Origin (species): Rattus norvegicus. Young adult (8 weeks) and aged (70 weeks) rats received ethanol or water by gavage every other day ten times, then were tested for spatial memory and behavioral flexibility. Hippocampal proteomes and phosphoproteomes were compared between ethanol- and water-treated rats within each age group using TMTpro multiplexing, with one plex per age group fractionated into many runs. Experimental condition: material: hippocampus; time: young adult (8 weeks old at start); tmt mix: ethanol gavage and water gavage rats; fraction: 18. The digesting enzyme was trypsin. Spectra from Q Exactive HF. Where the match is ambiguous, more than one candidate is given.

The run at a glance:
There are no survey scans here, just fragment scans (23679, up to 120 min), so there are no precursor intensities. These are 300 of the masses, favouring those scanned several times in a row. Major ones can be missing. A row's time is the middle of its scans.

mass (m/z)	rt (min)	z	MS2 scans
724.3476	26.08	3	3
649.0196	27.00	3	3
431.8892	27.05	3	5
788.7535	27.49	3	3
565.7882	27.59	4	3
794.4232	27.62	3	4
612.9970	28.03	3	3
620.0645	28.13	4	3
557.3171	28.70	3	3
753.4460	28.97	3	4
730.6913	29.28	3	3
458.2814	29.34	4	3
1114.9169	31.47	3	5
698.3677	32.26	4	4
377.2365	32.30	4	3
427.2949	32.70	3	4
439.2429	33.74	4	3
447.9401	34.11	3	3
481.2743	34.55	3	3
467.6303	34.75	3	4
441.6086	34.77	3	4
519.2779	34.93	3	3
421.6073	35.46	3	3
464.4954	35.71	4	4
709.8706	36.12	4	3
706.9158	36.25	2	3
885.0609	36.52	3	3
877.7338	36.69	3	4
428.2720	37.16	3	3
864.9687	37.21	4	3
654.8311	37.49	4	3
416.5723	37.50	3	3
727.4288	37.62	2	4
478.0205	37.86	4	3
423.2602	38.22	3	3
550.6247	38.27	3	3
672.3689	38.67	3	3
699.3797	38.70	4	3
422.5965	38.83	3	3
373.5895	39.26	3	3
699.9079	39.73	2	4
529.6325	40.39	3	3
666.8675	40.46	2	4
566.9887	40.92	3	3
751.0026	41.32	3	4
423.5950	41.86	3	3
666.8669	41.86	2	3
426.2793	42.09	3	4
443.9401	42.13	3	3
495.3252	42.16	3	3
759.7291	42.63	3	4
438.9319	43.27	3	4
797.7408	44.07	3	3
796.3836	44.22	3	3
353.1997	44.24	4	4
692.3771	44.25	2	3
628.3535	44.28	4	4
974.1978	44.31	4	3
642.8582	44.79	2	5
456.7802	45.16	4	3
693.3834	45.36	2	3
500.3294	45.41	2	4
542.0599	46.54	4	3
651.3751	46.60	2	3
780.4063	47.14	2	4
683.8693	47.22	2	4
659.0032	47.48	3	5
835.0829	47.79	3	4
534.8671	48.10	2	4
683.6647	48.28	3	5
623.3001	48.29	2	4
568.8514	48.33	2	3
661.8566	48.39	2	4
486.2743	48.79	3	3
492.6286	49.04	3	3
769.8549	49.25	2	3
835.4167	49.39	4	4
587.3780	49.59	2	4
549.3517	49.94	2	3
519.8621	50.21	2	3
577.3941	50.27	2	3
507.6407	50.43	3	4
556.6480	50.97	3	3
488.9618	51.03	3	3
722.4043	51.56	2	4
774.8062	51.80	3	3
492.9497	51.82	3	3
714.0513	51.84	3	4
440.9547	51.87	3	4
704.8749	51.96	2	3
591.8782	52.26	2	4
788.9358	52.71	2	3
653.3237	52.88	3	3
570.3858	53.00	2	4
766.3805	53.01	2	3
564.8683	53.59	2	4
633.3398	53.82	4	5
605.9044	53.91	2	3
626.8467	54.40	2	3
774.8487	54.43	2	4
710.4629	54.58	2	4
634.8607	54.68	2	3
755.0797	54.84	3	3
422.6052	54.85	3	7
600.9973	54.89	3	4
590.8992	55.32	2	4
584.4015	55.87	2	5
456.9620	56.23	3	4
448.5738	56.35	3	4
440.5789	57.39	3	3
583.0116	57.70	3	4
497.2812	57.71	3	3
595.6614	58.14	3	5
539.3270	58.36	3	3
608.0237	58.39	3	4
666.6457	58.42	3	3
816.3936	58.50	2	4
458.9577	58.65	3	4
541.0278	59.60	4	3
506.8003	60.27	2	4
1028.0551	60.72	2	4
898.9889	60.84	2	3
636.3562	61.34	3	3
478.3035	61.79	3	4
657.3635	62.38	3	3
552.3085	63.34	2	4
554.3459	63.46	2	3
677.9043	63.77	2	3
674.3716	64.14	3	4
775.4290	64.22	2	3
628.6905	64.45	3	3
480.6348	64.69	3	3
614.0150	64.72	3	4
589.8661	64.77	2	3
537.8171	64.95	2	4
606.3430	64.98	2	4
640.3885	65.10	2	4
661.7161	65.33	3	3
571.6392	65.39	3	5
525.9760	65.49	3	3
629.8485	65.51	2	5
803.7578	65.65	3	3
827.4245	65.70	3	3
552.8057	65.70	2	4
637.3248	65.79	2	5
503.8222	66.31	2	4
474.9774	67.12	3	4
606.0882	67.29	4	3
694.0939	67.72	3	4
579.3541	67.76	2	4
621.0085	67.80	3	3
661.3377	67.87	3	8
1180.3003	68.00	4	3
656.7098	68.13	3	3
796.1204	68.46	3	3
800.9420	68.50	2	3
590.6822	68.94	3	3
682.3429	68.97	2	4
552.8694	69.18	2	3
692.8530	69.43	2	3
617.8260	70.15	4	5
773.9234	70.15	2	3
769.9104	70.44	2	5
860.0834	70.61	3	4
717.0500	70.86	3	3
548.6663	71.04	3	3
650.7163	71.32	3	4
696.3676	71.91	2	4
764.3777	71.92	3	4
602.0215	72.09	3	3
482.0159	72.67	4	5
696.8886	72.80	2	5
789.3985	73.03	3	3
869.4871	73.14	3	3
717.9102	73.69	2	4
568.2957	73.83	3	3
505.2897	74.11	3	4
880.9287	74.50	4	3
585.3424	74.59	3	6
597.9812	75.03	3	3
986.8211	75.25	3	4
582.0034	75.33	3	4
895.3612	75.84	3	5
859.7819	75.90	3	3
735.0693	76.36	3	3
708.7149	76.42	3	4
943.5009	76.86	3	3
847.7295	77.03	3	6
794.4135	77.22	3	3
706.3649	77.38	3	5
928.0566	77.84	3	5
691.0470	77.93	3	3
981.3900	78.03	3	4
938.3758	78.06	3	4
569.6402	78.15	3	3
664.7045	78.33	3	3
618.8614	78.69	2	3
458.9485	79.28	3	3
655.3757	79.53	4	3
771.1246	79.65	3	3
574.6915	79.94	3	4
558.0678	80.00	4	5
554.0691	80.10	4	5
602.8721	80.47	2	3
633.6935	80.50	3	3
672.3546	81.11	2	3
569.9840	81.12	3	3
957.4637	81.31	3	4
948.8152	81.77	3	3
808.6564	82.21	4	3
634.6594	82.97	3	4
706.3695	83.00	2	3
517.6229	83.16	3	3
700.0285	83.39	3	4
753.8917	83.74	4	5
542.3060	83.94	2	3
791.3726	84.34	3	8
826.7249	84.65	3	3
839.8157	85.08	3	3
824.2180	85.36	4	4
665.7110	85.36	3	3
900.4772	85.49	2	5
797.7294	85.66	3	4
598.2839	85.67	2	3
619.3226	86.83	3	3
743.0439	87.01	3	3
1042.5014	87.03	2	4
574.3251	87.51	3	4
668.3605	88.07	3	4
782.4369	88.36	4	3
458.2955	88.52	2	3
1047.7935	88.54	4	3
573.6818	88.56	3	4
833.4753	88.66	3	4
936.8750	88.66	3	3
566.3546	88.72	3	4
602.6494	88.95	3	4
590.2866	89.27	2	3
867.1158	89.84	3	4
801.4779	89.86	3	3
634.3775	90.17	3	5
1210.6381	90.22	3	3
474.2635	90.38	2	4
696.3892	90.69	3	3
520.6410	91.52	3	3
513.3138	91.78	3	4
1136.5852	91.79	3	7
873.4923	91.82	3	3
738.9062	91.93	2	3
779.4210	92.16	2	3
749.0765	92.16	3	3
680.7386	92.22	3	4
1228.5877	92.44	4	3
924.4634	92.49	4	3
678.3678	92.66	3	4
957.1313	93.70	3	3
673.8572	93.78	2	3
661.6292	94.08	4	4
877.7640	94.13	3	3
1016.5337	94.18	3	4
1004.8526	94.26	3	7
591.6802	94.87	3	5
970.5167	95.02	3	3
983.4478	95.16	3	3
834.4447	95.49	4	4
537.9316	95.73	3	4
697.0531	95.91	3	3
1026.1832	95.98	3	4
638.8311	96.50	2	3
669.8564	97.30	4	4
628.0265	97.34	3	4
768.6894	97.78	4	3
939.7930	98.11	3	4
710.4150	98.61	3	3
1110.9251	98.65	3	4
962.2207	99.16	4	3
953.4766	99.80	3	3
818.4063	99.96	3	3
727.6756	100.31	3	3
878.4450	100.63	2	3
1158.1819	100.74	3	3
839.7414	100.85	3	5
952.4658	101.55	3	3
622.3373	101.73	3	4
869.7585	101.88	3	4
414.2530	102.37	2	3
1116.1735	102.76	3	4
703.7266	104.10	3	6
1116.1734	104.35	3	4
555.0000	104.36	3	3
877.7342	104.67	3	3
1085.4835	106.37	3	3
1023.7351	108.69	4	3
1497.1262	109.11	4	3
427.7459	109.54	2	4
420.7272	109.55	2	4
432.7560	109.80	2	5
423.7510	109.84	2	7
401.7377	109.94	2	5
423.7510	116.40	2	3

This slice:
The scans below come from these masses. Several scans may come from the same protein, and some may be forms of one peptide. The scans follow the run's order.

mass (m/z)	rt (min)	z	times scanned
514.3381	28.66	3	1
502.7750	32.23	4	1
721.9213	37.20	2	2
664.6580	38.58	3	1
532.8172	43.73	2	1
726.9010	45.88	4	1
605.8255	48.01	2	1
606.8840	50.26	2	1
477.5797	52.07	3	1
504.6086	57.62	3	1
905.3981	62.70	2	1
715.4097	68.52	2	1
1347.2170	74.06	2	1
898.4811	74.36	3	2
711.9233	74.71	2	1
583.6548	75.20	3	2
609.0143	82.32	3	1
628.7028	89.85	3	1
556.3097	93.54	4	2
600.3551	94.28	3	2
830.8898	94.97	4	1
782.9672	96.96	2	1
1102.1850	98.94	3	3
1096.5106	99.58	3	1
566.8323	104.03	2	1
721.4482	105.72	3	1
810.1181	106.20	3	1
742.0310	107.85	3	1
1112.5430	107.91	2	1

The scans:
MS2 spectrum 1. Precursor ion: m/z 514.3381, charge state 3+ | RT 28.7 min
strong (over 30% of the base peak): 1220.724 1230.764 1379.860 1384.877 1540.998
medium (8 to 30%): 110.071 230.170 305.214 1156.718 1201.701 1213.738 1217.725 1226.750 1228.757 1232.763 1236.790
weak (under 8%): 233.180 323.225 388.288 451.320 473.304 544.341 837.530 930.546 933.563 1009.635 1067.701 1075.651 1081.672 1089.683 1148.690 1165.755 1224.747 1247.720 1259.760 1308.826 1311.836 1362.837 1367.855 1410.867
Annotation: 451.320 is y(1) +K[+304.2071], 1165.755 is y(6), 473.304 is b(2) +[+304.2071]-AP, 544.341 is b(3) +A, 1540.998 is prec, 305.214 is intact tag
First choice: [+304.2071]-APAGGK[+304.2071]K[+304.2071] 90%
Source protein: Histone H2A (H2ax, A0ABK0LP96)

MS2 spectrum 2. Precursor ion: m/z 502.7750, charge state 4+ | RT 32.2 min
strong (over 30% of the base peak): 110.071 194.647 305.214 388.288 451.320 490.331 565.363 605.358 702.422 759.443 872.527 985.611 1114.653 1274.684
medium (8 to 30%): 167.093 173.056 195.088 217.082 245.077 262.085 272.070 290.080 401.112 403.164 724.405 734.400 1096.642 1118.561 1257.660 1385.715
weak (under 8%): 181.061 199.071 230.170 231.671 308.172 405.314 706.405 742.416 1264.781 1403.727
Annotation: 451.320 is y(1) +K[+304.2071], 565.363 is y(2) +N, 702.422 is y(3) +H, 759.443 is y(4) +G, 872.527 is y(5) +L, 985.611 is y(6) +L, 1114.653 is y(7) +E, 1274.684 is y(8) +C[+57.0215], 1403.727 is y(9) +E, 490.331 is b(2) +K[+304.2071]G, 605.358 is b(3) +D, 734.400 is b(4) +E, 742.416 is y(4)-17, 1096.642 is y(7)-18, 1257.660 is y(8)-17, 1385.715 is y(9)-18, 405.314 is a(1), 706.405 is a(4), 167.093 is internal GH-28, 173.056 is internal GD, 195.088 is internal GH, 217.082 is internal DE-28, 245.077 is internal DE, 262.085 is internal EC[+57.0215]-28, 272.070 is internal EC[+57.0215]-18, 290.080 is internal EC[+57.0215], 308.172 is internal LGH, 403.164 is internal C[+57.0215]EL, 110.071 is H immonium, 305.214 is intact tag
First choice: K[+304.2071]GDEC[+57.0215]ELLGHNK[+304.2071] 55%; else [+304.2071]-KGDEC[+57.0215]ELLGHNK[+304.2071] 40%
Positional isomers that this scan does not fully resolve.
Source protein: Elongation factor Tu, mitochondrial (Tufm, P85834)

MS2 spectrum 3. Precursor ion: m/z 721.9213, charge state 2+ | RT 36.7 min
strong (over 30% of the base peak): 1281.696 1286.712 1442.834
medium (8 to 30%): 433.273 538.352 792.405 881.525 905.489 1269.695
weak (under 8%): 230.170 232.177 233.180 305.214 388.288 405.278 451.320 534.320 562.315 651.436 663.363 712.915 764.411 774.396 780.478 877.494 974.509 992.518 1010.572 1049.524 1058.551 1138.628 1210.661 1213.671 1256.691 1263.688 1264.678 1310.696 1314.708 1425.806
Annotation: 451.320 is y(1) +K[+304.2071], 538.352 is y(2) +S, 651.436 is y(3) +I, 780.478 is y(4) +E, 881.525 is y(5) +T, 1010.572 is y(6) +E, 433.273 is b(1) +[+304.2071]-Q, 562.315 is b(2) +E, 663.363 is b(3) +T, 792.405 is b(4) +E, 905.489 is b(5) +I, 992.518 is b(6) +S, 774.396 is b(4)-18, 974.509 is b(6)-18, 405.278 is a(1), 534.320 is a(2), 764.411 is a(4), 877.494 is a(5), 712.915 is prec-18^2+, 1442.834 is prec, 305.214 is intact tag
First choice: [+304.2071]-QETEISK[+304.2071] 99%
Source protein: Adaptin ear-binding coat-associated protein 1 (Necap1, P69682)

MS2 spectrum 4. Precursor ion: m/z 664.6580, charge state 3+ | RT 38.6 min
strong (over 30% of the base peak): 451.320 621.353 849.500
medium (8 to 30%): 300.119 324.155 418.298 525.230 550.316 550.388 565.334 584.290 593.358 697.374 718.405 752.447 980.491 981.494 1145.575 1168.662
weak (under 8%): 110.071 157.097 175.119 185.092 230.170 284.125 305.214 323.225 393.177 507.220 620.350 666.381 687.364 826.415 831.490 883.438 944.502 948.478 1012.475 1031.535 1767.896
Annotation: 175.119 is y(1) +R, 584.290 is y(5), 697.374 is y(6) +I, 883.438 is y(8) +GE, 980.491 is y(9) +P, 418.298 is b(1) +[+304.2071]-I, 565.334 is b(2) +M[+15.9949], 666.381 is b(3) +T, 826.415 is b(4) +C[+57.0215], 1012.475 is b(6) +AD, 948.478 is b(6)-64, 110.071 is H immonium, 305.214 is intact tag
First choice: [+304.2071]-IM[+15.9949]TC[+57.0215]ADPGEITNGHR 99%
Source protein: Seizure 6-like protein 2 (Sez6l2, A6I9J3)
Further peaks fit a co-eluting peptide: [+304.2071]-TSGAPPESNPSDVK[+304.2071] (3+), giving 451.320 is y(1), 550.316 is b(3), 550.388 is y(2), 621.353 is b(4), 718.405 is b(5), 752.447 is y(4), 849.500 is y(5), 944.502 is b(7), 1031.535 is b(8), 1145.575 is b(9)

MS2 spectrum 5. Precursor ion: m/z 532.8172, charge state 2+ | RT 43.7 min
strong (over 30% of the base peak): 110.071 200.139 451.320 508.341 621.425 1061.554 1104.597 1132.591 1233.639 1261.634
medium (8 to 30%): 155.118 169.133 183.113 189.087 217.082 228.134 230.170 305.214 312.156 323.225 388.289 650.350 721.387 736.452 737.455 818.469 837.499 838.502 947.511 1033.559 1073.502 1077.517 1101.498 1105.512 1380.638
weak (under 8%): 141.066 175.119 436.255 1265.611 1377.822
Annotation: none made
First choice: unknown

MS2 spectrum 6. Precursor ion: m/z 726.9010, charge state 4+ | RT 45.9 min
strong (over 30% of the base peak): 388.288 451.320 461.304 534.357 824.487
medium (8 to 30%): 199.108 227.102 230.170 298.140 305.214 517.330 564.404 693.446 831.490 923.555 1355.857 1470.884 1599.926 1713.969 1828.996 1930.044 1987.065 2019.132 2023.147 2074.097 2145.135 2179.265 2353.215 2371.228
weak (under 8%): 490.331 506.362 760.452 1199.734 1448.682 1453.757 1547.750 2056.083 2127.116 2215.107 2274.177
Annotation: 451.320 is y(1) +K[+304.2071], 564.404 is y(2) +I, 693.446 is y(3) +E, 824.487 is y(4) +M, 923.555 is y(5) +V, 1355.857 is y(6) +K[+304.2071], 1470.884 is y(7) +D, 1599.926 is y(8) +E, 1713.969 is y(9) +N, 1828.996 is y(10) +D, 1930.044 is y(11) +T, 1987.065 is y(12) +G, 2074.097 is y(13) +S, 2145.135 is y(14) +A, 2274.177 is y(15) +E, 2371.228 is y(16) +P, 534.357 is b(2) +TK[+304.2071], 760.452 is b(4) +PE, 831.490 is b(5) +A, 2056.083 is y(13)-18, 2127.116 is y(14)-18, 2353.215 is y(16)-18, 517.330 is b(2)-17, 506.362 is a(2), 199.108 is internal PE-28, 227.102 is internal PE, 298.140 is internal PEA, 305.214 is intact tag
First choice: TK[+304.2071]PEASGTDNEDK[+304.2071]VMEIK[+304.2071] 99%
Source protein: Guanylate cyclase soluble subunit alpha-2 (Gucy1a2, Q9WVI4)

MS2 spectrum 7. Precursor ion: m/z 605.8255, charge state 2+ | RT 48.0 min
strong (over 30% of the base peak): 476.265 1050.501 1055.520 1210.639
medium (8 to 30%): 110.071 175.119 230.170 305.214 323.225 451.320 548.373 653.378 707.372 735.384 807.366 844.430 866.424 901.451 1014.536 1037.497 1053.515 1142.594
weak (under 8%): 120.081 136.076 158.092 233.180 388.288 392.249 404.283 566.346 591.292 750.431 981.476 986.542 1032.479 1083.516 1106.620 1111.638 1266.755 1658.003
Annotation: 175.119 is y(1) +R, 476.265 is y(4) +MLG, 591.292 is y(5) +D, 807.366 is y(7) +SE, 404.283 is b(1) +[+304.2071]-V, 735.384 is b(4) +SED, 866.424 is b(5) +M, 158.092 is y(1)-17, 1210.639 is prec, 305.214 is intact tag
First choice: [+304.2071]-VSEDMLGR 99%
Source protein: V-type proton ATPase subunit B, brain isoform (Atp6v1b2, P62815)

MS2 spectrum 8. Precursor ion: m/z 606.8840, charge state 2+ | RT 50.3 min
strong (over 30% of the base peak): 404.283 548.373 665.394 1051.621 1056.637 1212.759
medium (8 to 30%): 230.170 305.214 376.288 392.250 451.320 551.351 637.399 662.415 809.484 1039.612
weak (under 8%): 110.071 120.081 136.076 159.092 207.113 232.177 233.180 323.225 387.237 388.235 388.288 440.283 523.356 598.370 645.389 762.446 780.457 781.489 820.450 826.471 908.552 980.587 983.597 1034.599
Annotation: none made
First choice: unassigned

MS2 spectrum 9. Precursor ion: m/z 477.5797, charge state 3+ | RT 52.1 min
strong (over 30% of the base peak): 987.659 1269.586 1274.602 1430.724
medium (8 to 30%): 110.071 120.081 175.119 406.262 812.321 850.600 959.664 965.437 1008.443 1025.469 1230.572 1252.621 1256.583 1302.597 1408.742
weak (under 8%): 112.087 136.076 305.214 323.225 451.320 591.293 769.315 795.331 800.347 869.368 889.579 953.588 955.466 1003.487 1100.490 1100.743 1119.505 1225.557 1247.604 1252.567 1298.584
Annotation: 175.119 is y(1) +R, 591.293 is y(5), 1025.469 is y(9), 406.262 is b(1) +[+304.2071]-T, 955.466 is b(6), 812.321 is y(7)-17, 1008.443 is y(9)-17, 1430.724 is prec, 112.087 is R-17 immonium, 305.214 is intact tag
First choice: [+304.2071]-TPVSEDMLGR with a sodium ion in place of a proton (+21.982 Da) (unlocalised) 40%; else none of these 60%
Source protein: V-type proton ATPase subunit B, brain isoform (Atp6v1b2, P62815), if the peptide is right

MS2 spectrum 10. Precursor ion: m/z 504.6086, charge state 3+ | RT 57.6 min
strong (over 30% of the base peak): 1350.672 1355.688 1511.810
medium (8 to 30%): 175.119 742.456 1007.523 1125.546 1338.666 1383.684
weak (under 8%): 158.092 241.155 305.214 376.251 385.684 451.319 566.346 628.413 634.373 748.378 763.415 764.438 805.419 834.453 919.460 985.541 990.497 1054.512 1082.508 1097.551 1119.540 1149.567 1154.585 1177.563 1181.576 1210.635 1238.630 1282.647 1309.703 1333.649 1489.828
Annotation: 175.119 is y(1) +R, 628.413 is y(6), 742.456 is y(7) +N, 1007.523 is y(10) +AGD[+21.9819], 376.251 is b(1) +[+304.2071]-A, 1054.512 is b(8), 1125.546 is b(9) +A, 1238.630 is b(10) +L, 158.092 is y(1)-17, 919.460 is y(9)-17, 990.497 is y(10)-17, 1119.540 is y(11)-17, 1097.551 is a(9), 1210.635 is a(10), 1511.810 is prec, 305.214 is intact tag
First choice: [+304.2071]-AEAGDNLGALVR with a sodium ion in place of a proton (+21.982 Da) (unlocalised) 90%
Source protein: Elongation factor Tu, mitochondrial (Tufm, P85834)

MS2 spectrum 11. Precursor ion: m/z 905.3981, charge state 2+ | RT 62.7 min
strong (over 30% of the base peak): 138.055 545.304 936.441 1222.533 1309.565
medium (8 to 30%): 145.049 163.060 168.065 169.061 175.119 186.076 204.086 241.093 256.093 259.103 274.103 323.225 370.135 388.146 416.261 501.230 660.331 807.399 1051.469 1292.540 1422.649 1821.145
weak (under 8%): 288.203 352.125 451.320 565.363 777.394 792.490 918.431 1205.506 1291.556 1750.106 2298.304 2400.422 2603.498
Annotation: 175.119 is y(1) +R, 288.203 is y(2) +L, 416.261 is y(3) +Q, 545.304 is y(4) +E, 660.331 is y(5) +D, 807.399 is y(6) +F, 936.441 is y(7) +E, 1051.469 is y(8) +D, 1222.533 is y(10) +GN, 1309.565 is y(11) +S, 1422.649 is y(12) +L, 274.103 is b(3) +[+42.0106]-SGS, 388.146 is b(4) +N, 501.230 is b(5) +L, 918.431 is y(7)-18, 1205.506 is y(10)-17, 1291.556 is y(11)-18, 1292.540 is y(11)-17, 169.061 is b(2)-18, 256.093 is b(3)-18, 370.135 is b(4)-18, 241.093 is internal GSN-18, 259.103 is internal GSN
First choice: [+42.0106]-SGSNLSGNDEFDEQLR 99%
Source protein: 17S U2 SnRNP complex component HTATSF1 (Htatsf1, A6KSQ2)

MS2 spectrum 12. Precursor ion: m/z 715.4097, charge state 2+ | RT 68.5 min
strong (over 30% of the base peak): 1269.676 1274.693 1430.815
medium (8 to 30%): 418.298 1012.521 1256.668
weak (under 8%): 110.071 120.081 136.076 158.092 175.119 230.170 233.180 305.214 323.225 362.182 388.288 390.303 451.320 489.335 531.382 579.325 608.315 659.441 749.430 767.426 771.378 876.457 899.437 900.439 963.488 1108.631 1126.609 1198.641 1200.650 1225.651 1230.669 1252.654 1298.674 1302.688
Annotation: 175.119 is y(1) +R, 608.315 is y(6), 771.378 is y(7) +Y, 899.437 is y(8) +Q, 1012.521 is y(9) +L, 418.298 is b(1) +[+304.2071]-I, 531.382 is b(2) +L, 659.441 is b(3) +Q, 1108.631 is b(8), 158.092 is y(1)-17, 362.182 is y(3)-17, 390.303 is a(1), 120.081 is F immonium, 136.076 is Y immonium, 305.214 is intact tag
First choice: [+304.2071]-ILQYGTAGFR 99%
Source protein: Phosphoacetylglucosamine mutase (Pgm3, A6I1U8)

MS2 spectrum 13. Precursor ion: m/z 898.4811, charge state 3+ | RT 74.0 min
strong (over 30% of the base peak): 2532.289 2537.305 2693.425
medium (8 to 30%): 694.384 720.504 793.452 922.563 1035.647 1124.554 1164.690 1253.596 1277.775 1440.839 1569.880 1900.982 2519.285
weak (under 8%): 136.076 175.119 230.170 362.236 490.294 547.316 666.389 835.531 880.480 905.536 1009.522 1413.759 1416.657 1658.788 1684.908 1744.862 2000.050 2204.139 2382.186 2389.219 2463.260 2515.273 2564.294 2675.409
Annotation: 175.119 is y(1) +R, 720.504 is y(3) +IK[+304.2071], 835.531 is y(4) +D, 922.563 is y(5) +S, 1035.647 is y(6) +I, 1164.690 is y(7) +E, 1277.775 is y(8) +L, 1440.839 is y(9) +Y, 1569.880 is y(10) +E, 1684.908 is y(11) +D, 1900.982 is y(13) +SE, 2000.050 is y(14) +V, 2204.139 is y(16) +GF, 362.236 is b(1) +[+304.2071]-G, 490.294 is b(2) +Q, 547.316 is b(3) +G, 694.384 is b(4) +F, 793.452 is b(5) +V, 880.480 is b(6) +S, 1009.522 is b(7) +E, 1124.554 is b(8) +D, 1253.596 is b(9) +E, 1416.657 is b(10) +Y, 1658.788 is b(12) +LE, 905.536 is y(5)-17, 666.389 is a(4), 2693.425 is prec, 136.076 is Y immonium
First choice: [+304.2071]-GQGFVSEDEYLEISDIK[+304.2071]R 99%
Source protein: Opioid-binding protein/cell adhesion molecule (Opcml, P32736)

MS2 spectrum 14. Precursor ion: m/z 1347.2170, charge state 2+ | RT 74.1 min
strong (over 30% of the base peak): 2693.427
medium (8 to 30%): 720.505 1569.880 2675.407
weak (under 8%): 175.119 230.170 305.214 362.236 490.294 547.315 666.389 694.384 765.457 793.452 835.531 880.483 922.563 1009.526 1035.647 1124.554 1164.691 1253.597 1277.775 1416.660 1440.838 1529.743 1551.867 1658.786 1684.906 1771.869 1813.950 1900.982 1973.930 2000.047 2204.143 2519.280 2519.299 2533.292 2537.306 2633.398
The same neutral mass as scan 13, in a different charge state and at about the same time. Shared peaks include that scan's y(7), y(8), y(9), y(10), y(11), y(13), y(14) and y(16).
Annotation: 175.119 is y(1) +R, 720.505 is y(3) +IK[+304.2071], 835.531 is y(4) +D, 922.563 is y(5) +S, 1035.647 is y(6) +I, 1164.691 is y(7) +E, 1277.775 is y(8) +L, 1440.838 is y(9) +Y, 1569.880 is y(10) +E, 1684.906 is y(11) +D, 1813.950 is y(12) +E, 1900.982 is y(13) +S, 2000.047 is y(14) +V, 2204.143 is y(16) +GF, 362.236 is b(1) +[+304.2071]-G, 490.294 is b(2) +Q, 547.315 is b(3) +G, 694.384 is b(4) +F, 793.452 is b(5) +V, 880.483 is b(6) +S, 1009.526 is b(7) +E, 1124.554 is b(8) +D, 1253.597 is b(9) +E, 1416.660 is b(10) +Y, 1529.743 is b(11) +L, 1658.786 is b(12) +E, 1771.869 is b(13) +I, 1973.930 is b(15) +SD, 2519.299 is b(17) +IK[+304.2071], 1551.867 is y(10)-18, 666.389 is a(4), 765.457 is a(5), 2693.427 is prec, 305.214 is intact tag
First choice: [+304.2071]-GQGFVSEDEYLEISDIK[+304.2071]R 99%
Source protein: Opioid-binding protein/cell adhesion molecule (Opcml, P32736)

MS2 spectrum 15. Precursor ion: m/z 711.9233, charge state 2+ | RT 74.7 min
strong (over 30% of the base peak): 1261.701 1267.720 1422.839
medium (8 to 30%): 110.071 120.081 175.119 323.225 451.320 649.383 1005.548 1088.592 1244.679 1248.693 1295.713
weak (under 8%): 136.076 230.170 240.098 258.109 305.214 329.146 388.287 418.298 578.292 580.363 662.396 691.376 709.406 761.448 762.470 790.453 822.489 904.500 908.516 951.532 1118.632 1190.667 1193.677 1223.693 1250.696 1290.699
Annotation: 175.119 is y(1) +R, 662.396 is y(6), 790.453 is y(7) +Q, 904.500 is y(8) +N, 1005.548 is y(9) +T, 418.298 is b(1) +[+304.2071]-L, 761.448 is b(4) +TNQ, 908.516 is b(5) +F, 1422.839 is prec, 120.081 is F immonium, 305.214 is intact tag
First choice: [+304.2071]-LTNQFLGGLR 90%
Source protein: Synaptotagmin-like protein 2 (Sytl2, A0A8I6AM63)

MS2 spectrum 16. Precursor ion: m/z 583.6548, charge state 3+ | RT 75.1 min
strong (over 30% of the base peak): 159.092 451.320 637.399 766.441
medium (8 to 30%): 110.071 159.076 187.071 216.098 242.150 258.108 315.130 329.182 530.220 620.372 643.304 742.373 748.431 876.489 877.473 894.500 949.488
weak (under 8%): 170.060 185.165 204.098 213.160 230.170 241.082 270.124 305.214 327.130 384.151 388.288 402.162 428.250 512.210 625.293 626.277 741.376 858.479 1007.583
Annotation: 451.320 is y(1) +K[+304.2071], 637.399 is y(2) +W, 766.441 is y(3) +E, 894.500 is y(4) +Q, 1007.583 is y(5) +L, 187.071 is b(2) +DA, 315.130 is b(3) +Q, 402.162 is b(4) +S, 530.220 is b(5) +Q, 643.304 is b(6) +L, 742.373 is b(7) +V, 620.372 is y(2)-17, 748.431 is y(3)-18, 876.489 is y(4)-18, 877.473 is y(4)-17, 384.151 is b(4)-18, 512.210 is b(5)-18, 625.293 is b(6)-18, 626.277 is b(6)-17, 159.076 is a(2), 185.165 is internal LV-28, 213.160 is internal LV, 216.098 is internal QS, 242.150 is internal QL, 258.108 is internal QE, 329.182 is internal SQL, 428.250 is internal SQLV, 159.092 is W immonium, 305.214 is intact tag
First choice: DAQSQLVLQEWK[+304.2071] 99%
Source protein: 5'-nucleotidase domain containing 3 (Nt5dc3, D3ZAI6)

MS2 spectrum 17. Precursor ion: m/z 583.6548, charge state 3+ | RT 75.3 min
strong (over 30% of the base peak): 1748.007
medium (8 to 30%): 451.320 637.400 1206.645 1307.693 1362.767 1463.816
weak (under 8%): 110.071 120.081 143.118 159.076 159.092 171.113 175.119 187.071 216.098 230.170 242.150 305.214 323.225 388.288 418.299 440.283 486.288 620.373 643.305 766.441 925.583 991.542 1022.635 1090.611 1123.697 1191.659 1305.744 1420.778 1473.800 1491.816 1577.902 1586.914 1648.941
Same precursor as scan 16 and at about the same time. Shared peaks include scan 16's b(2), b(6), y(1), y(2) and y(3).
Annotation: 451.320 is y(1) +K[+304.2071], 637.400 is y(2) +W, 766.441 is y(3) +E, 187.071 is b(2) +DA, 643.305 is b(6), 620.373 is y(2)-17, 159.076 is a(2), 159.092 is W immonium, 305.214 is intact tag
First choice: DAQSQLVLQEWK[+304.2071] 90%
Source protein: 5'-nucleotidase domain containing 3 (Nt5dc3, D3ZAI6)

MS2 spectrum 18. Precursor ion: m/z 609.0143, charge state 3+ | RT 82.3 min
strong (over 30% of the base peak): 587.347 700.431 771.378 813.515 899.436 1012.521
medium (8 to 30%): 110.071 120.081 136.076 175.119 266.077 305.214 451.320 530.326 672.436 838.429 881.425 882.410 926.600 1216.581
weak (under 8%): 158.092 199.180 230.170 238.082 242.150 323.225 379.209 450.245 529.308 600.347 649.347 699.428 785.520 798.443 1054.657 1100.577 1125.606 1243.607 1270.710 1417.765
Compared with scan 12, this peptide measures about 395.22 Da heavier. Shared peaks include scan 12's y(1), y(7), y(8) and y(9). Shifted by that mass: scan 12's b(1) to 813.515 (b(5) here), b(2) to 926.600 (b(6) here), b(3) to 1054.657 (b(7) here).
Annotation: 175.119 is y(1) +R, 379.209 is y(3) +GF, 450.245 is y(4) +A, 771.378 is y(7) +YGT, 899.436 is y(8) +Q, 1012.521 is y(9) +L, 1125.606 is y(10) +I, 530.326 is b(2) +[+304.2071]-PQ, 587.347 is b(3) +G, 700.431 is b(4) +L, 813.515 is b(5) +I, 926.600 is b(6) +L, 1054.657 is b(7) +Q, 158.092 is y(1)-17, 881.425 is y(8)-18, 882.410 is y(8)-17, 672.436 is a(4), 785.520 is a(5), 242.150 is internal LQ, 120.081 is F immonium, 136.076 is Y immonium, 305.214 is intact tag
First choice: [+304.2071]-PQGLILQYGTAGFR 99%
Source protein: Phosphoacetylglucosamine mutase (Pgm3, A6I1U8)

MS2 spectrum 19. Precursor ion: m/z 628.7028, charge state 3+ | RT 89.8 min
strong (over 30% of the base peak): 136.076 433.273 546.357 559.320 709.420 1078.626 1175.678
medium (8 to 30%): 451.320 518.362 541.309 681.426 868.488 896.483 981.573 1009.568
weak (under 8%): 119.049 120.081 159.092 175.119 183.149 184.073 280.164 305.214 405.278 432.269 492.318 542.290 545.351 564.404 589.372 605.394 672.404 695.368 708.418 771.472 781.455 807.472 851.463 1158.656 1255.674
Annotation: 175.119 is y(1) +R, 559.320 is y(5), 280.164 is y(5)^2+, 672.404 is y(6) +L, 771.472 is y(7) +V, 868.488 is y(8) +N[-17.0265], 981.573 is y(9) +I, 1078.626 is y(10) +P, 1175.678 is y(11) +P, 433.273 is b(1) +[+304.2071]-Q, 546.357 is b(2) +I, 709.420 is b(3) +Y, 541.309 is y(5)-18, 542.290 is y(5)-17, 851.463 is y(8)-17, 1158.656 is y(11)-17, 405.278 is a(1), 518.362 is a(2), 681.426 is a(3), 136.076 is Y immonium, 305.214 is intact tag
First choice: [+304.2071]-QIYPPIN[-17.0265]VLPSLSR 75%; else none of these 25%
Source protein: V-type proton ATPase subunit B, brain isoform (Atp6v1b2, P62815), if the peptide is right

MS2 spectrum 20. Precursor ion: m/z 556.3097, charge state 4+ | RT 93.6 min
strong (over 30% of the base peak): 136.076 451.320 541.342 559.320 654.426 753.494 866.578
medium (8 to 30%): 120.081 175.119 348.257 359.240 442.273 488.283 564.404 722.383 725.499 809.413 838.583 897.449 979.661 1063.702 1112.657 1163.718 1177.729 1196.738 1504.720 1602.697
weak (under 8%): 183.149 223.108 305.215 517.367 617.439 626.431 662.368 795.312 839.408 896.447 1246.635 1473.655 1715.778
Annotation: 175.119 is y(1) +R, 359.240 is y(3) +AL, 488.283 is y(4) +E, 559.320 is y(5) +A, 722.383 is y(6) +Y, 809.413 is y(7) +S, 896.447 is y(8) +S, 442.273 is b(1) +[+304.2071]-H, 541.342 is b(2) +V, 654.426 is b(3) +L, 753.494 is b(4) +V, 866.578 is b(5) +I, 979.661 is b(6) +L, 1177.729 is b(8)-18, 626.431 is a(3), 725.499 is a(4), 838.583 is a(5), 136.076 is Y immonium, 305.215 is intact tag
First choice: [+304.2071]-HVLVILTDMSSYAEALR 99%
Source protein: V-type proton ATPase subunit B, brain isoform (Atp6v1b2, P62815)

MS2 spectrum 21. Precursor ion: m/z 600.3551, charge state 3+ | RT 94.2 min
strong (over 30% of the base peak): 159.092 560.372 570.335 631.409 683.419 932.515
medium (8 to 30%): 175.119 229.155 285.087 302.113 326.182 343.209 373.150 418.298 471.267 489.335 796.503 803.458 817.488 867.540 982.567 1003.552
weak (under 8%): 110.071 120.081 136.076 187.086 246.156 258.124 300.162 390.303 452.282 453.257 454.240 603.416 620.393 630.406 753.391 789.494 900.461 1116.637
Annotation: 175.119 is y(1) +R, 246.156 is y(2) +A, 343.209 is y(3) +P, 471.267 is y(4) +Q, 570.335 is y(5) +V, 683.419 is y(6) +I, 796.503 is y(7) +L, 867.540 is y(8) +A, 982.567 is y(9) +D, 418.298 is b(1) +[+304.2071]-L, 489.335 is b(2) +A, 560.372 is b(3) +A, 631.409 is b(4) +A, 817.488 is b(5) +W, 932.515 is b(6) +D, 1003.552 is b(7) +A, 1116.637 is b(8) +L, 326.182 is y(3)-17, 453.257 is y(4)-18, 454.240 is y(4)-17, 390.303 is a(1), 603.416 is a(4), 789.494 is a(5), 258.124 is internal AW, 302.113 is internal WD, 373.150 is internal AWD, 159.092 is W immonium
First choice: [+304.2071]-LAAAWDALIVQPAR 99%
Source protein: ADP-dependent glucokinase (Adpgk, G3V784)

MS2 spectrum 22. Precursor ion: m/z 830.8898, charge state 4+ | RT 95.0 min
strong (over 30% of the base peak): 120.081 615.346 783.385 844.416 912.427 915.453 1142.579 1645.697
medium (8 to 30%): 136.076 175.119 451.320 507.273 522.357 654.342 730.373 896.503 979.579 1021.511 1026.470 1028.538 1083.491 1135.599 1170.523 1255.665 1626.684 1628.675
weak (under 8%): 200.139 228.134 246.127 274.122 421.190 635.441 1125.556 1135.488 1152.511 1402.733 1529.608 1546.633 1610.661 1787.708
Annotation: 175.119 is y(1) +R, 615.346 is y(5), 730.373 is y(6) +D, 844.416 is y(7) +N, 915.453 is y(8) +A, 1028.538 is y(9) +L, 1142.579 is y(10) +N, 1255.665 is y(11) +L, 1402.733 is y(12) +F, 507.273 is b(2) +[+304.2071]-SD, 654.342 is b(3) +F, 783.385 is b(4) +E, 912.427 is b(5) +E, 1026.470 is b(6) +N, 1083.491 is b(7) +G, 1170.523 is b(8) +S, 1546.633 is b(11) +M[+15.9949]DN, 1645.697 is b(12) +V, 1125.556 is y(10)-17, 1152.511 is b(8)-18, 1529.608 is b(11)-17, 1628.675 is b(12)-17, 1787.708 is b(13)-18, 200.139 is internal LN-28, 228.134 is internal LN, 246.127 is internal C[+57.0215]L-28, 274.122 is internal C[+57.0215]L, 421.190 is internal C[+57.0215]LF, 120.081 is F immonium
First choice: [+304.2071]-SDFEENGSM[+15.9949]DNVC[+57.0215]LFLNLANDPTIER 99%
Source protein: V-type proton ATPase subunit B, brain isoform (Atp6v1b2, P62815)

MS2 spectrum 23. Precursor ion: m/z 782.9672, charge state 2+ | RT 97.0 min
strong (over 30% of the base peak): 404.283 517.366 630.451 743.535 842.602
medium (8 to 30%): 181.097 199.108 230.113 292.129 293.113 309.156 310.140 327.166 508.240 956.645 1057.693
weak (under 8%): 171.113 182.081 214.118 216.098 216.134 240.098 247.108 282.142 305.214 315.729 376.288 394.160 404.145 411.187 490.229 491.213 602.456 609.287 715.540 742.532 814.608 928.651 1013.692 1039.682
Annotation: 182.081 is y(1) +Y, 310.140 is y(2) +Q, 411.187 is y(3) +T, 508.240 is y(4) +P, 609.287 is y(5) +T, 404.283 is b(1) +[+304.2071]-V, 517.366 is b(2) +I, 630.451 is b(3) +I, 743.535 is b(4) +L, 842.602 is b(5) +V, 956.645 is b(6) +N, 1057.693 is b(7) +T, 292.129 is y(2)-18, 293.113 is y(2)-17, 394.160 is y(3)-17, 490.229 is y(4)-18, 491.213 is y(4)-17, 1039.682 is b(7)-18, 376.288 is a(1), 602.456 is a(3), 715.540 is a(4), 814.608 is a(5), 928.651 is a(6), 171.113 is internal TP-28, 181.097 is internal TP-18, 199.108 is internal TP, 214.118 is internal VN, 216.098 is internal NT, 230.113 is internal TQ, 309.156 is internal PTQ-18, 327.166 is internal PTQ, 305.214 is intact tag
First choice: [+304.2071]-VIILVNTPTQY 99%
Source protein: Opioid-binding protein/cell adhesion molecule (Opcml, P32736)

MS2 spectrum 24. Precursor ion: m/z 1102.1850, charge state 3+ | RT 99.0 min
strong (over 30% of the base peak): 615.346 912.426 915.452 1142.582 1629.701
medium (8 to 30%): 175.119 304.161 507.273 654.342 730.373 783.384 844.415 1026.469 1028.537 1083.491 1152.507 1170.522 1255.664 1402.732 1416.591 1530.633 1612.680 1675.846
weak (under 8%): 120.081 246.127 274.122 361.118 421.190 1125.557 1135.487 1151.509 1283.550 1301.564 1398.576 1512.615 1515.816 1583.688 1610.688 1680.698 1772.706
Relative to scan 22, the neutral mass is about 16.00 Da lighter. The peaks in common include scan 22's y(5), y(6), y(7), y(8), y(9), y(10), y(11) and y(12). Shifted by that mass: scan 22's b(11) to 1530.633, b(12) to 1629.701.
Annotation: 175.119 is y(1) +R, 304.161 is y(2) +E, 615.346 is y(5) +PTI, 730.373 is y(6) +D, 844.415 is y(7) +N, 915.452 is y(8) +A, 1028.537 is y(9) +L, 1142.582 is y(10) +N, 1255.664 is y(11) +L, 1402.732 is y(12) +F, 1515.816 is y(13) +L, 1675.846 is y(14) +C[+57.0215], 507.273 is b(2) +[+304.2071]-SD, 654.342 is b(3) +F, 783.384 is b(4) +E, 912.426 is b(5) +E, 1026.469 is b(6) +N, 1083.491 is b(7) +G, 1170.522 is b(8) +S, 1301.564 is b(9) +M, 1416.591 is b(10) +D, 1530.633 is b(11) +N, 1629.701 is b(12) +V, 1125.557 is y(10)-17, 1152.507 is b(8)-18, 1283.550 is b(9)-18, 1398.576 is b(10)-18, 1512.615 is b(11)-18, 1612.680 is b(12)-17, 1772.706 is b(13)-17, 246.127 is internal C[+57.0215]L-28, 274.122 is internal C[+57.0215]L, 361.118 is internal MDN, 421.190 is internal C[+57.0215]LF, 120.081 is F immonium
First choice: [+304.2071]-SDFEENGSMDNVC[+57.0215]LFLNLANDPTIER 99%
Source protein: V-type proton ATPase subunit B, brain isoform (Atp6v1b2, P62815)

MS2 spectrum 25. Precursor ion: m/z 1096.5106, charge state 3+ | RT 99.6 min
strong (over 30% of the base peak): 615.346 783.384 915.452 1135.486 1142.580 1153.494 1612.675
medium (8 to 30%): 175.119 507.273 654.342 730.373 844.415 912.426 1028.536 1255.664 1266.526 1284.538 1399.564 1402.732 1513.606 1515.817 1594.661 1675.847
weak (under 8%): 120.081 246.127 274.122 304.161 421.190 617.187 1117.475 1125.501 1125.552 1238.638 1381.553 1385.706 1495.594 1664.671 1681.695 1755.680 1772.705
Relative to scan 24, this peptide measures about 17.02 Da lighter. The peaks in common include scan 24's y(7), y(8), y(9), y(10), y(11), y(12), y(13) and y(14). Moved by the same mass: scan 24's b(8) to 1153.494, b(9) to 1284.538, b(10) to 1399.564, b(11) to 1513.606, b(12) to 1612.675.
Annotation: 175.119 is y(1) +R, 304.161 is y(2) +E, 615.346 is y(5) +PTI, 730.373 is y(6) +D, 844.415 is y(7) +N, 915.452 is y(8) +A, 1028.536 is y(9) +L, 1142.580 is y(10) +N, 1255.664 is y(11) +L, 1402.732 is y(12) +F, 1515.817 is y(13) +L, 1675.847 is y(14) +C[+57.0215], 507.273 is b(2) +[+304.2071]-SD, 654.342 is b(3) +F, 783.384 is b(4) +E, 912.426 is b(5) +E, 1153.494 is b(8) +N[-17.0265]GS, 1284.538 is b(9) +M, 1399.564 is b(10) +D, 1513.606 is b(11) +N, 1612.675 is b(12) +V, 1772.705 is b(13) +C[+57.0215], 1125.552 is y(10)-17, 1238.638 is y(11)-17, 1385.706 is y(12)-17, 1135.486 is b(8)-18, 1266.526 is b(9)-18, 1381.553 is b(10)-18, 1495.594 is b(11)-18, 1594.661 is b(12)-18, 1755.680 is b(13)-17, 1125.501 is a(8), 246.127 is internal C[+57.0215]L-28, 274.122 is internal C[+57.0215]L, 421.190 is internal C[+57.0215]LF, 120.081 is F immonium
First choice: [+304.2071]-SDFEEN[-17.0265]GSMDNVC[+57.0215]LFLNLANDPTIER 70%; else none of these 30%
Source protein: V-type proton ATPase subunit B, brain isoform (Atp6v1b2, P62815), if the peptide is right

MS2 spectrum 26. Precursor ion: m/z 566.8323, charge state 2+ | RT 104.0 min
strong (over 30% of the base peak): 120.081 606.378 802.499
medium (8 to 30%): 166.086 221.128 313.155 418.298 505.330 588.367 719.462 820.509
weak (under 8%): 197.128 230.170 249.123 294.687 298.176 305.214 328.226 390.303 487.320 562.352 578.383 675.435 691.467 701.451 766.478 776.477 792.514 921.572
Annotation: 166.086 is y(1) +F, 313.155 is y(2) +F, 418.298 is b(1) +[+304.2071]-I, 505.330 is b(2) +S, 606.378 is b(3) +T, 719.462 is b(4) +L, 820.509 is b(5) +T, 487.320 is b(2)-18, 588.367 is b(3)-18, 701.451 is b(4)-18, 802.499 is b(5)-18, 390.303 is a(1), 578.383 is a(3), 691.467 is a(4), 792.514 is a(5), 221.128 is internal TF-28, 249.123 is internal TF, 120.081 is F immonium, 305.214 is intact tag
First choice: [+304.2071]-ISTLTFF 99%
Source protein: Opioid-binding protein/cell adhesion molecule (Opcml, P32736)

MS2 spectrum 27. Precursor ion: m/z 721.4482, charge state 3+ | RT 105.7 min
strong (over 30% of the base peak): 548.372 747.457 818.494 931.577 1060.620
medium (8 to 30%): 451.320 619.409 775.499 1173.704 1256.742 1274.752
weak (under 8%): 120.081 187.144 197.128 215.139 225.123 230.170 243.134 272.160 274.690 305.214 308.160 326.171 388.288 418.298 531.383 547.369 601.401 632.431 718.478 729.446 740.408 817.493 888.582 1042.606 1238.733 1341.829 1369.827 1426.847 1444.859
Annotation: 451.320 is y(1) +K[+304.2071], 548.372 is y(2) +P, 274.690 is y(2)^2+, 619.409 is y(3) +A, 718.478 is y(4) +V, 775.499 is y(5) +G, 888.582 is y(6) +L, 418.298 is b(1) +[+304.2071]-L, 531.383 is b(2) +L, 632.431 is b(3) +T, 747.457 is b(4) +D, 818.494 is b(5) +A, 931.577 is b(6) +L, 1060.620 is b(7) +E, 1173.704 is b(8) +L, 1274.752 is b(9) +T, 1444.859 is b(11) +LG, 601.401 is y(3)-18, 729.446 is b(4)-18, 1042.606 is b(7)-18, 1256.742 is b(9)-18, 1369.827 is b(10)-18, 1426.847 is b(11)-18, 187.144 is internal LT-28, 197.128 is internal LT-18, 215.139 is internal LT, 225.123 is internal LE-18, 243.134 is internal LE, 272.160 is internal TLG, 305.214 is intact tag
First choice: [+304.2071]-LLTDALELTLGVAPK[+304.2071] 99%
Source protein: Chaperone Ric-8A (Ric8a, Q80ZG1)

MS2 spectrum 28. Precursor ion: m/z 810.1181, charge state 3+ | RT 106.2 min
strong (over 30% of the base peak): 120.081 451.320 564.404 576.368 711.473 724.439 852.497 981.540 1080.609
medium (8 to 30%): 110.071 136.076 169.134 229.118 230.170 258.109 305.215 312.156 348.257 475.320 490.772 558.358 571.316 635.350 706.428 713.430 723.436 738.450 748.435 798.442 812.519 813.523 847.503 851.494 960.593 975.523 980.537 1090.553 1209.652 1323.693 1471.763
Annotation: 451.320 is y(1) +K[+304.2071], 564.404 is y(2) +L, 711.473 is y(3) +F, 812.519 is y(4) +T, 475.320 is b(2) +[+304.2071]-GL, 576.368 is b(3) +T, 723.436 is b(4) +F, 851.494 is b(5) +Q, 980.537 is b(6) +E, 558.358 is b(3)-18, 229.118 is internal EV, 258.109 is internal QE, 120.081 is F immonium, 305.215 is intact tag
First choice: [+304.2071]-GLTFQEVENFFTFLK[+304.2071] 99%
Source protein: Calcium uptake protein 1, mitochondrial (Micu1, Q6P6Q9)

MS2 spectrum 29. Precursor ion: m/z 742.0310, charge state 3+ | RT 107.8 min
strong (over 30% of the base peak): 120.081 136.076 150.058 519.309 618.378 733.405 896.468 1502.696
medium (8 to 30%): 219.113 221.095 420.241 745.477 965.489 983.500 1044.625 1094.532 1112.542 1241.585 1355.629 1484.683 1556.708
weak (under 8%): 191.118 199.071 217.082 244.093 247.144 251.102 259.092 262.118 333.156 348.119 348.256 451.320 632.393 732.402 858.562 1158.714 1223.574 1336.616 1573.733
Annotation: 150.058 is y(1) +M, 221.095 is y(2) +A, 420.241 is b(1) +[+304.2071]-D, 519.309 is b(2) +V, 618.378 is b(3) +V, 733.405 is b(4) +D, 896.468 is b(5) +Y, 983.500 is b(6) +S, 1112.542 is b(7) +E, 1241.585 is b(8) +E, 1355.629 is b(9) +N, 1502.696 is b(10) +F, 1573.733 is b(11) +A, 965.489 is b(6)-18, 1094.532 is b(7)-18, 1223.574 is b(8)-18, 1484.683 is b(10)-18, 1556.708 is b(11)-17, 191.118 is internal FA-28, 199.071 is internal SE-18, 217.082 is internal SE, 219.113 is internal FA, 244.093 is internal EN, 247.144 is internal VF, 251.102 is internal YS, 259.092 is internal EE, 262.118 is internal NF, 333.156 is internal NFA, 120.081 is F immonium, 136.076 is Y immonium
First choice: [+304.2071]-DVVDYSEENFAIVFAAM 99%
Source protein: V-type proton ATPase subunit B, brain isoform (Atp6v1b2, P62815)

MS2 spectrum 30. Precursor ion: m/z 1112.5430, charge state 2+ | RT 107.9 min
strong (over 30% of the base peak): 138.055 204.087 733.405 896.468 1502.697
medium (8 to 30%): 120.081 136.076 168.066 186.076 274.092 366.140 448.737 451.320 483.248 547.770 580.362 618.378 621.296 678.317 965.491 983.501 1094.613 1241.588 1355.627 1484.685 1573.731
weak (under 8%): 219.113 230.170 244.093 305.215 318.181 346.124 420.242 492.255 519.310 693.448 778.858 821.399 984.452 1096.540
Same neutral mass as scan 29, at another charge and at about the same time. The peaks in common include scan 29's b(3), b(4), b(5), b(6), b(8), b(9), b(10) and b(11).
Annotation: 420.242 is b(1) +[+304.2071]-D, 519.310 is b(2) +V, 618.378 is b(3) +V, 733.405 is b(4) +D, 896.468 is b(5) +Y, 983.501 is b(6) +S, 1241.588 is b(8) +EE, 1355.627 is b(9) +N, 1502.697 is b(10) +F, 1573.731 is b(11) +A, 965.491 is b(6)-18, 1484.685 is b(10)-18, 219.113 is internal FA, 244.093 is internal EN, 318.181 is internal VFA, 346.124 is internal SEE, 120.081 is F immonium, 136.076 is Y immonium, 305.215 is intact tag
First choice: [+304.2071]-DVVDYSEENFAIVFAAM 99%
Source protein: V-type proton ATPase subunit B, brain isoform (Atp6v1b2, P62815)

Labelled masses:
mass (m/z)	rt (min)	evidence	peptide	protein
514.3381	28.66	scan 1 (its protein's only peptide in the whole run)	[+304.2071]-APAGGK[+304.2071]K[+304.2071]	H2ax (rests on one peptide)
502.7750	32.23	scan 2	K[+304.2071]GDEC[+57.0215]ELLGHNK[+304.2071] (site uncertain)	Tufm
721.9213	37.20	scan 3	[+304.2071]-QETEISK[+304.2071]	Necap1
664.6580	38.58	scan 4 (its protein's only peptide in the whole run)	[+304.2071]-IM[+15.9949]TC[+57.0215]ADPGEITNGHR	Sez6l2 (rests on one peptide)
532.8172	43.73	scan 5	not assigned	-
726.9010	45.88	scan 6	TK[+304.2071]PEASGTDNEDK[+304.2071]VMEIK[+304.2071]	Gucy1a2
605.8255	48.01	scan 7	[+304.2071]-VSEDMLGR	Atp6v1b2
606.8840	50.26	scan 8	not assigned	-
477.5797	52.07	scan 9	[+304.2071]-TPVSEDMLGR and a sodium ion in place of a proton (+21.982 Da), position not fixed by the fragments (only a guess)	Atp6v1b2, if the peptide is right
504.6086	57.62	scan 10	[+304.2071]-AEAGDNLGALVR with a sodium ion in place of a proton (+21.982 Da) (unlocalised)	Tufm
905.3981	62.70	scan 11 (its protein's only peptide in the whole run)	[+42.0106]-SGSNLSGNDEFDEQLR	Htatsf1 (rests on one peptide)
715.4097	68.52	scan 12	[+304.2071]-ILQYGTAGFR	Pgm3
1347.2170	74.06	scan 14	[+304.2071]-GQGFVSEDEYLEISDIK[+304.2071]R	Opcml
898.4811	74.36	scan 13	[+304.2071]-GQGFVSEDEYLEISDIK[+304.2071]R	Opcml
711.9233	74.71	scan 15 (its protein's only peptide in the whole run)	[+304.2071]-LTNQFLGGLR	Sytl2 (rests on one peptide)
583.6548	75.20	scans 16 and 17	DAQSQLVLQEWK[+304.2071]	Nt5dc3
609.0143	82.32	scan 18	[+304.2071]-PQGLILQYGTAGFR	Pgm3
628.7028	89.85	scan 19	[+304.2071]-QIYPPIN[-17.0265]VLPSLSR (uncertain)	Atp6v1b2, if the peptide is right
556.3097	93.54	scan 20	[+304.2071]-HVLVILTDMSSYAEALR	Atp6v1b2
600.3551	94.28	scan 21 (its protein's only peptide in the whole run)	[+304.2071]-LAAAWDALIVQPAR	Adpgk (rests on one peptide)
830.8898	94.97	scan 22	[+304.2071]-SDFEENGSM[+15.9949]DNVC[+57.0215]LFLNLANDPTIER	Atp6v1b2
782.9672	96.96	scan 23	[+304.2071]-VIILVNTPTQY	Opcml
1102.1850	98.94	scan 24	[+304.2071]-SDFEENGSMDNVC[+57.0215]LFLNLANDPTIER	Atp6v1b2
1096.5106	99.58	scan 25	[+304.2071]-SDFEEN[-17.0265]GSMDNVC[+57.0215]LFLNLANDPTIER (uncertain)	Atp6v1b2, if the peptide is right
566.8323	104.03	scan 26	[+304.2071]-ISTLTFF	Opcml
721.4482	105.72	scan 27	[+304.2071]-LLTDALELTLGVAPK[+304.2071]	Ric8a
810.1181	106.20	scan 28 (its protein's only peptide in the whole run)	[+304.2071]-GLTFQEVENFFTFLK[+304.2071]	Micu1 (rests on one peptide)
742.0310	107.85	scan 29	[+304.2071]-DVVDYSEENFAIVFAAM	Atp6v1b2
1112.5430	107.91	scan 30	[+304.2071]-DVVDYSEENFAIVFAAM	Atp6v1b2

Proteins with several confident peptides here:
- Scans 2 and 10: 2 peptides of Elongation factor Tu, mitochondrial (Tufm, P85834). These scans cover residues 286-297 and 316-327 of its 452 residues.
- Scans 7, 20, 22, 24, 29 and 30: 4 peptides of V-type proton ATPase subunit B, brain isoform (Atp6v1b2, P62815). These scans cover residues 123-130, 218-234, 246-271 and 292-308 of its 511 residues. Scans 9, 19 and 25 may belong here too.
- Scans 12 and 18: 2 peptides of Phosphoacetylglucosamine mutase (Pgm3, A6I1U8). These scans cover residues 16-29 of its 552 residues.
- Scans 13, 14, 23 and 26: 3 peptides of Opioid-binding protein/cell adhesion molecule (Opcml, P32736). These scans cover residues 88-98, 177-194 and 278-284 of its 345 residues.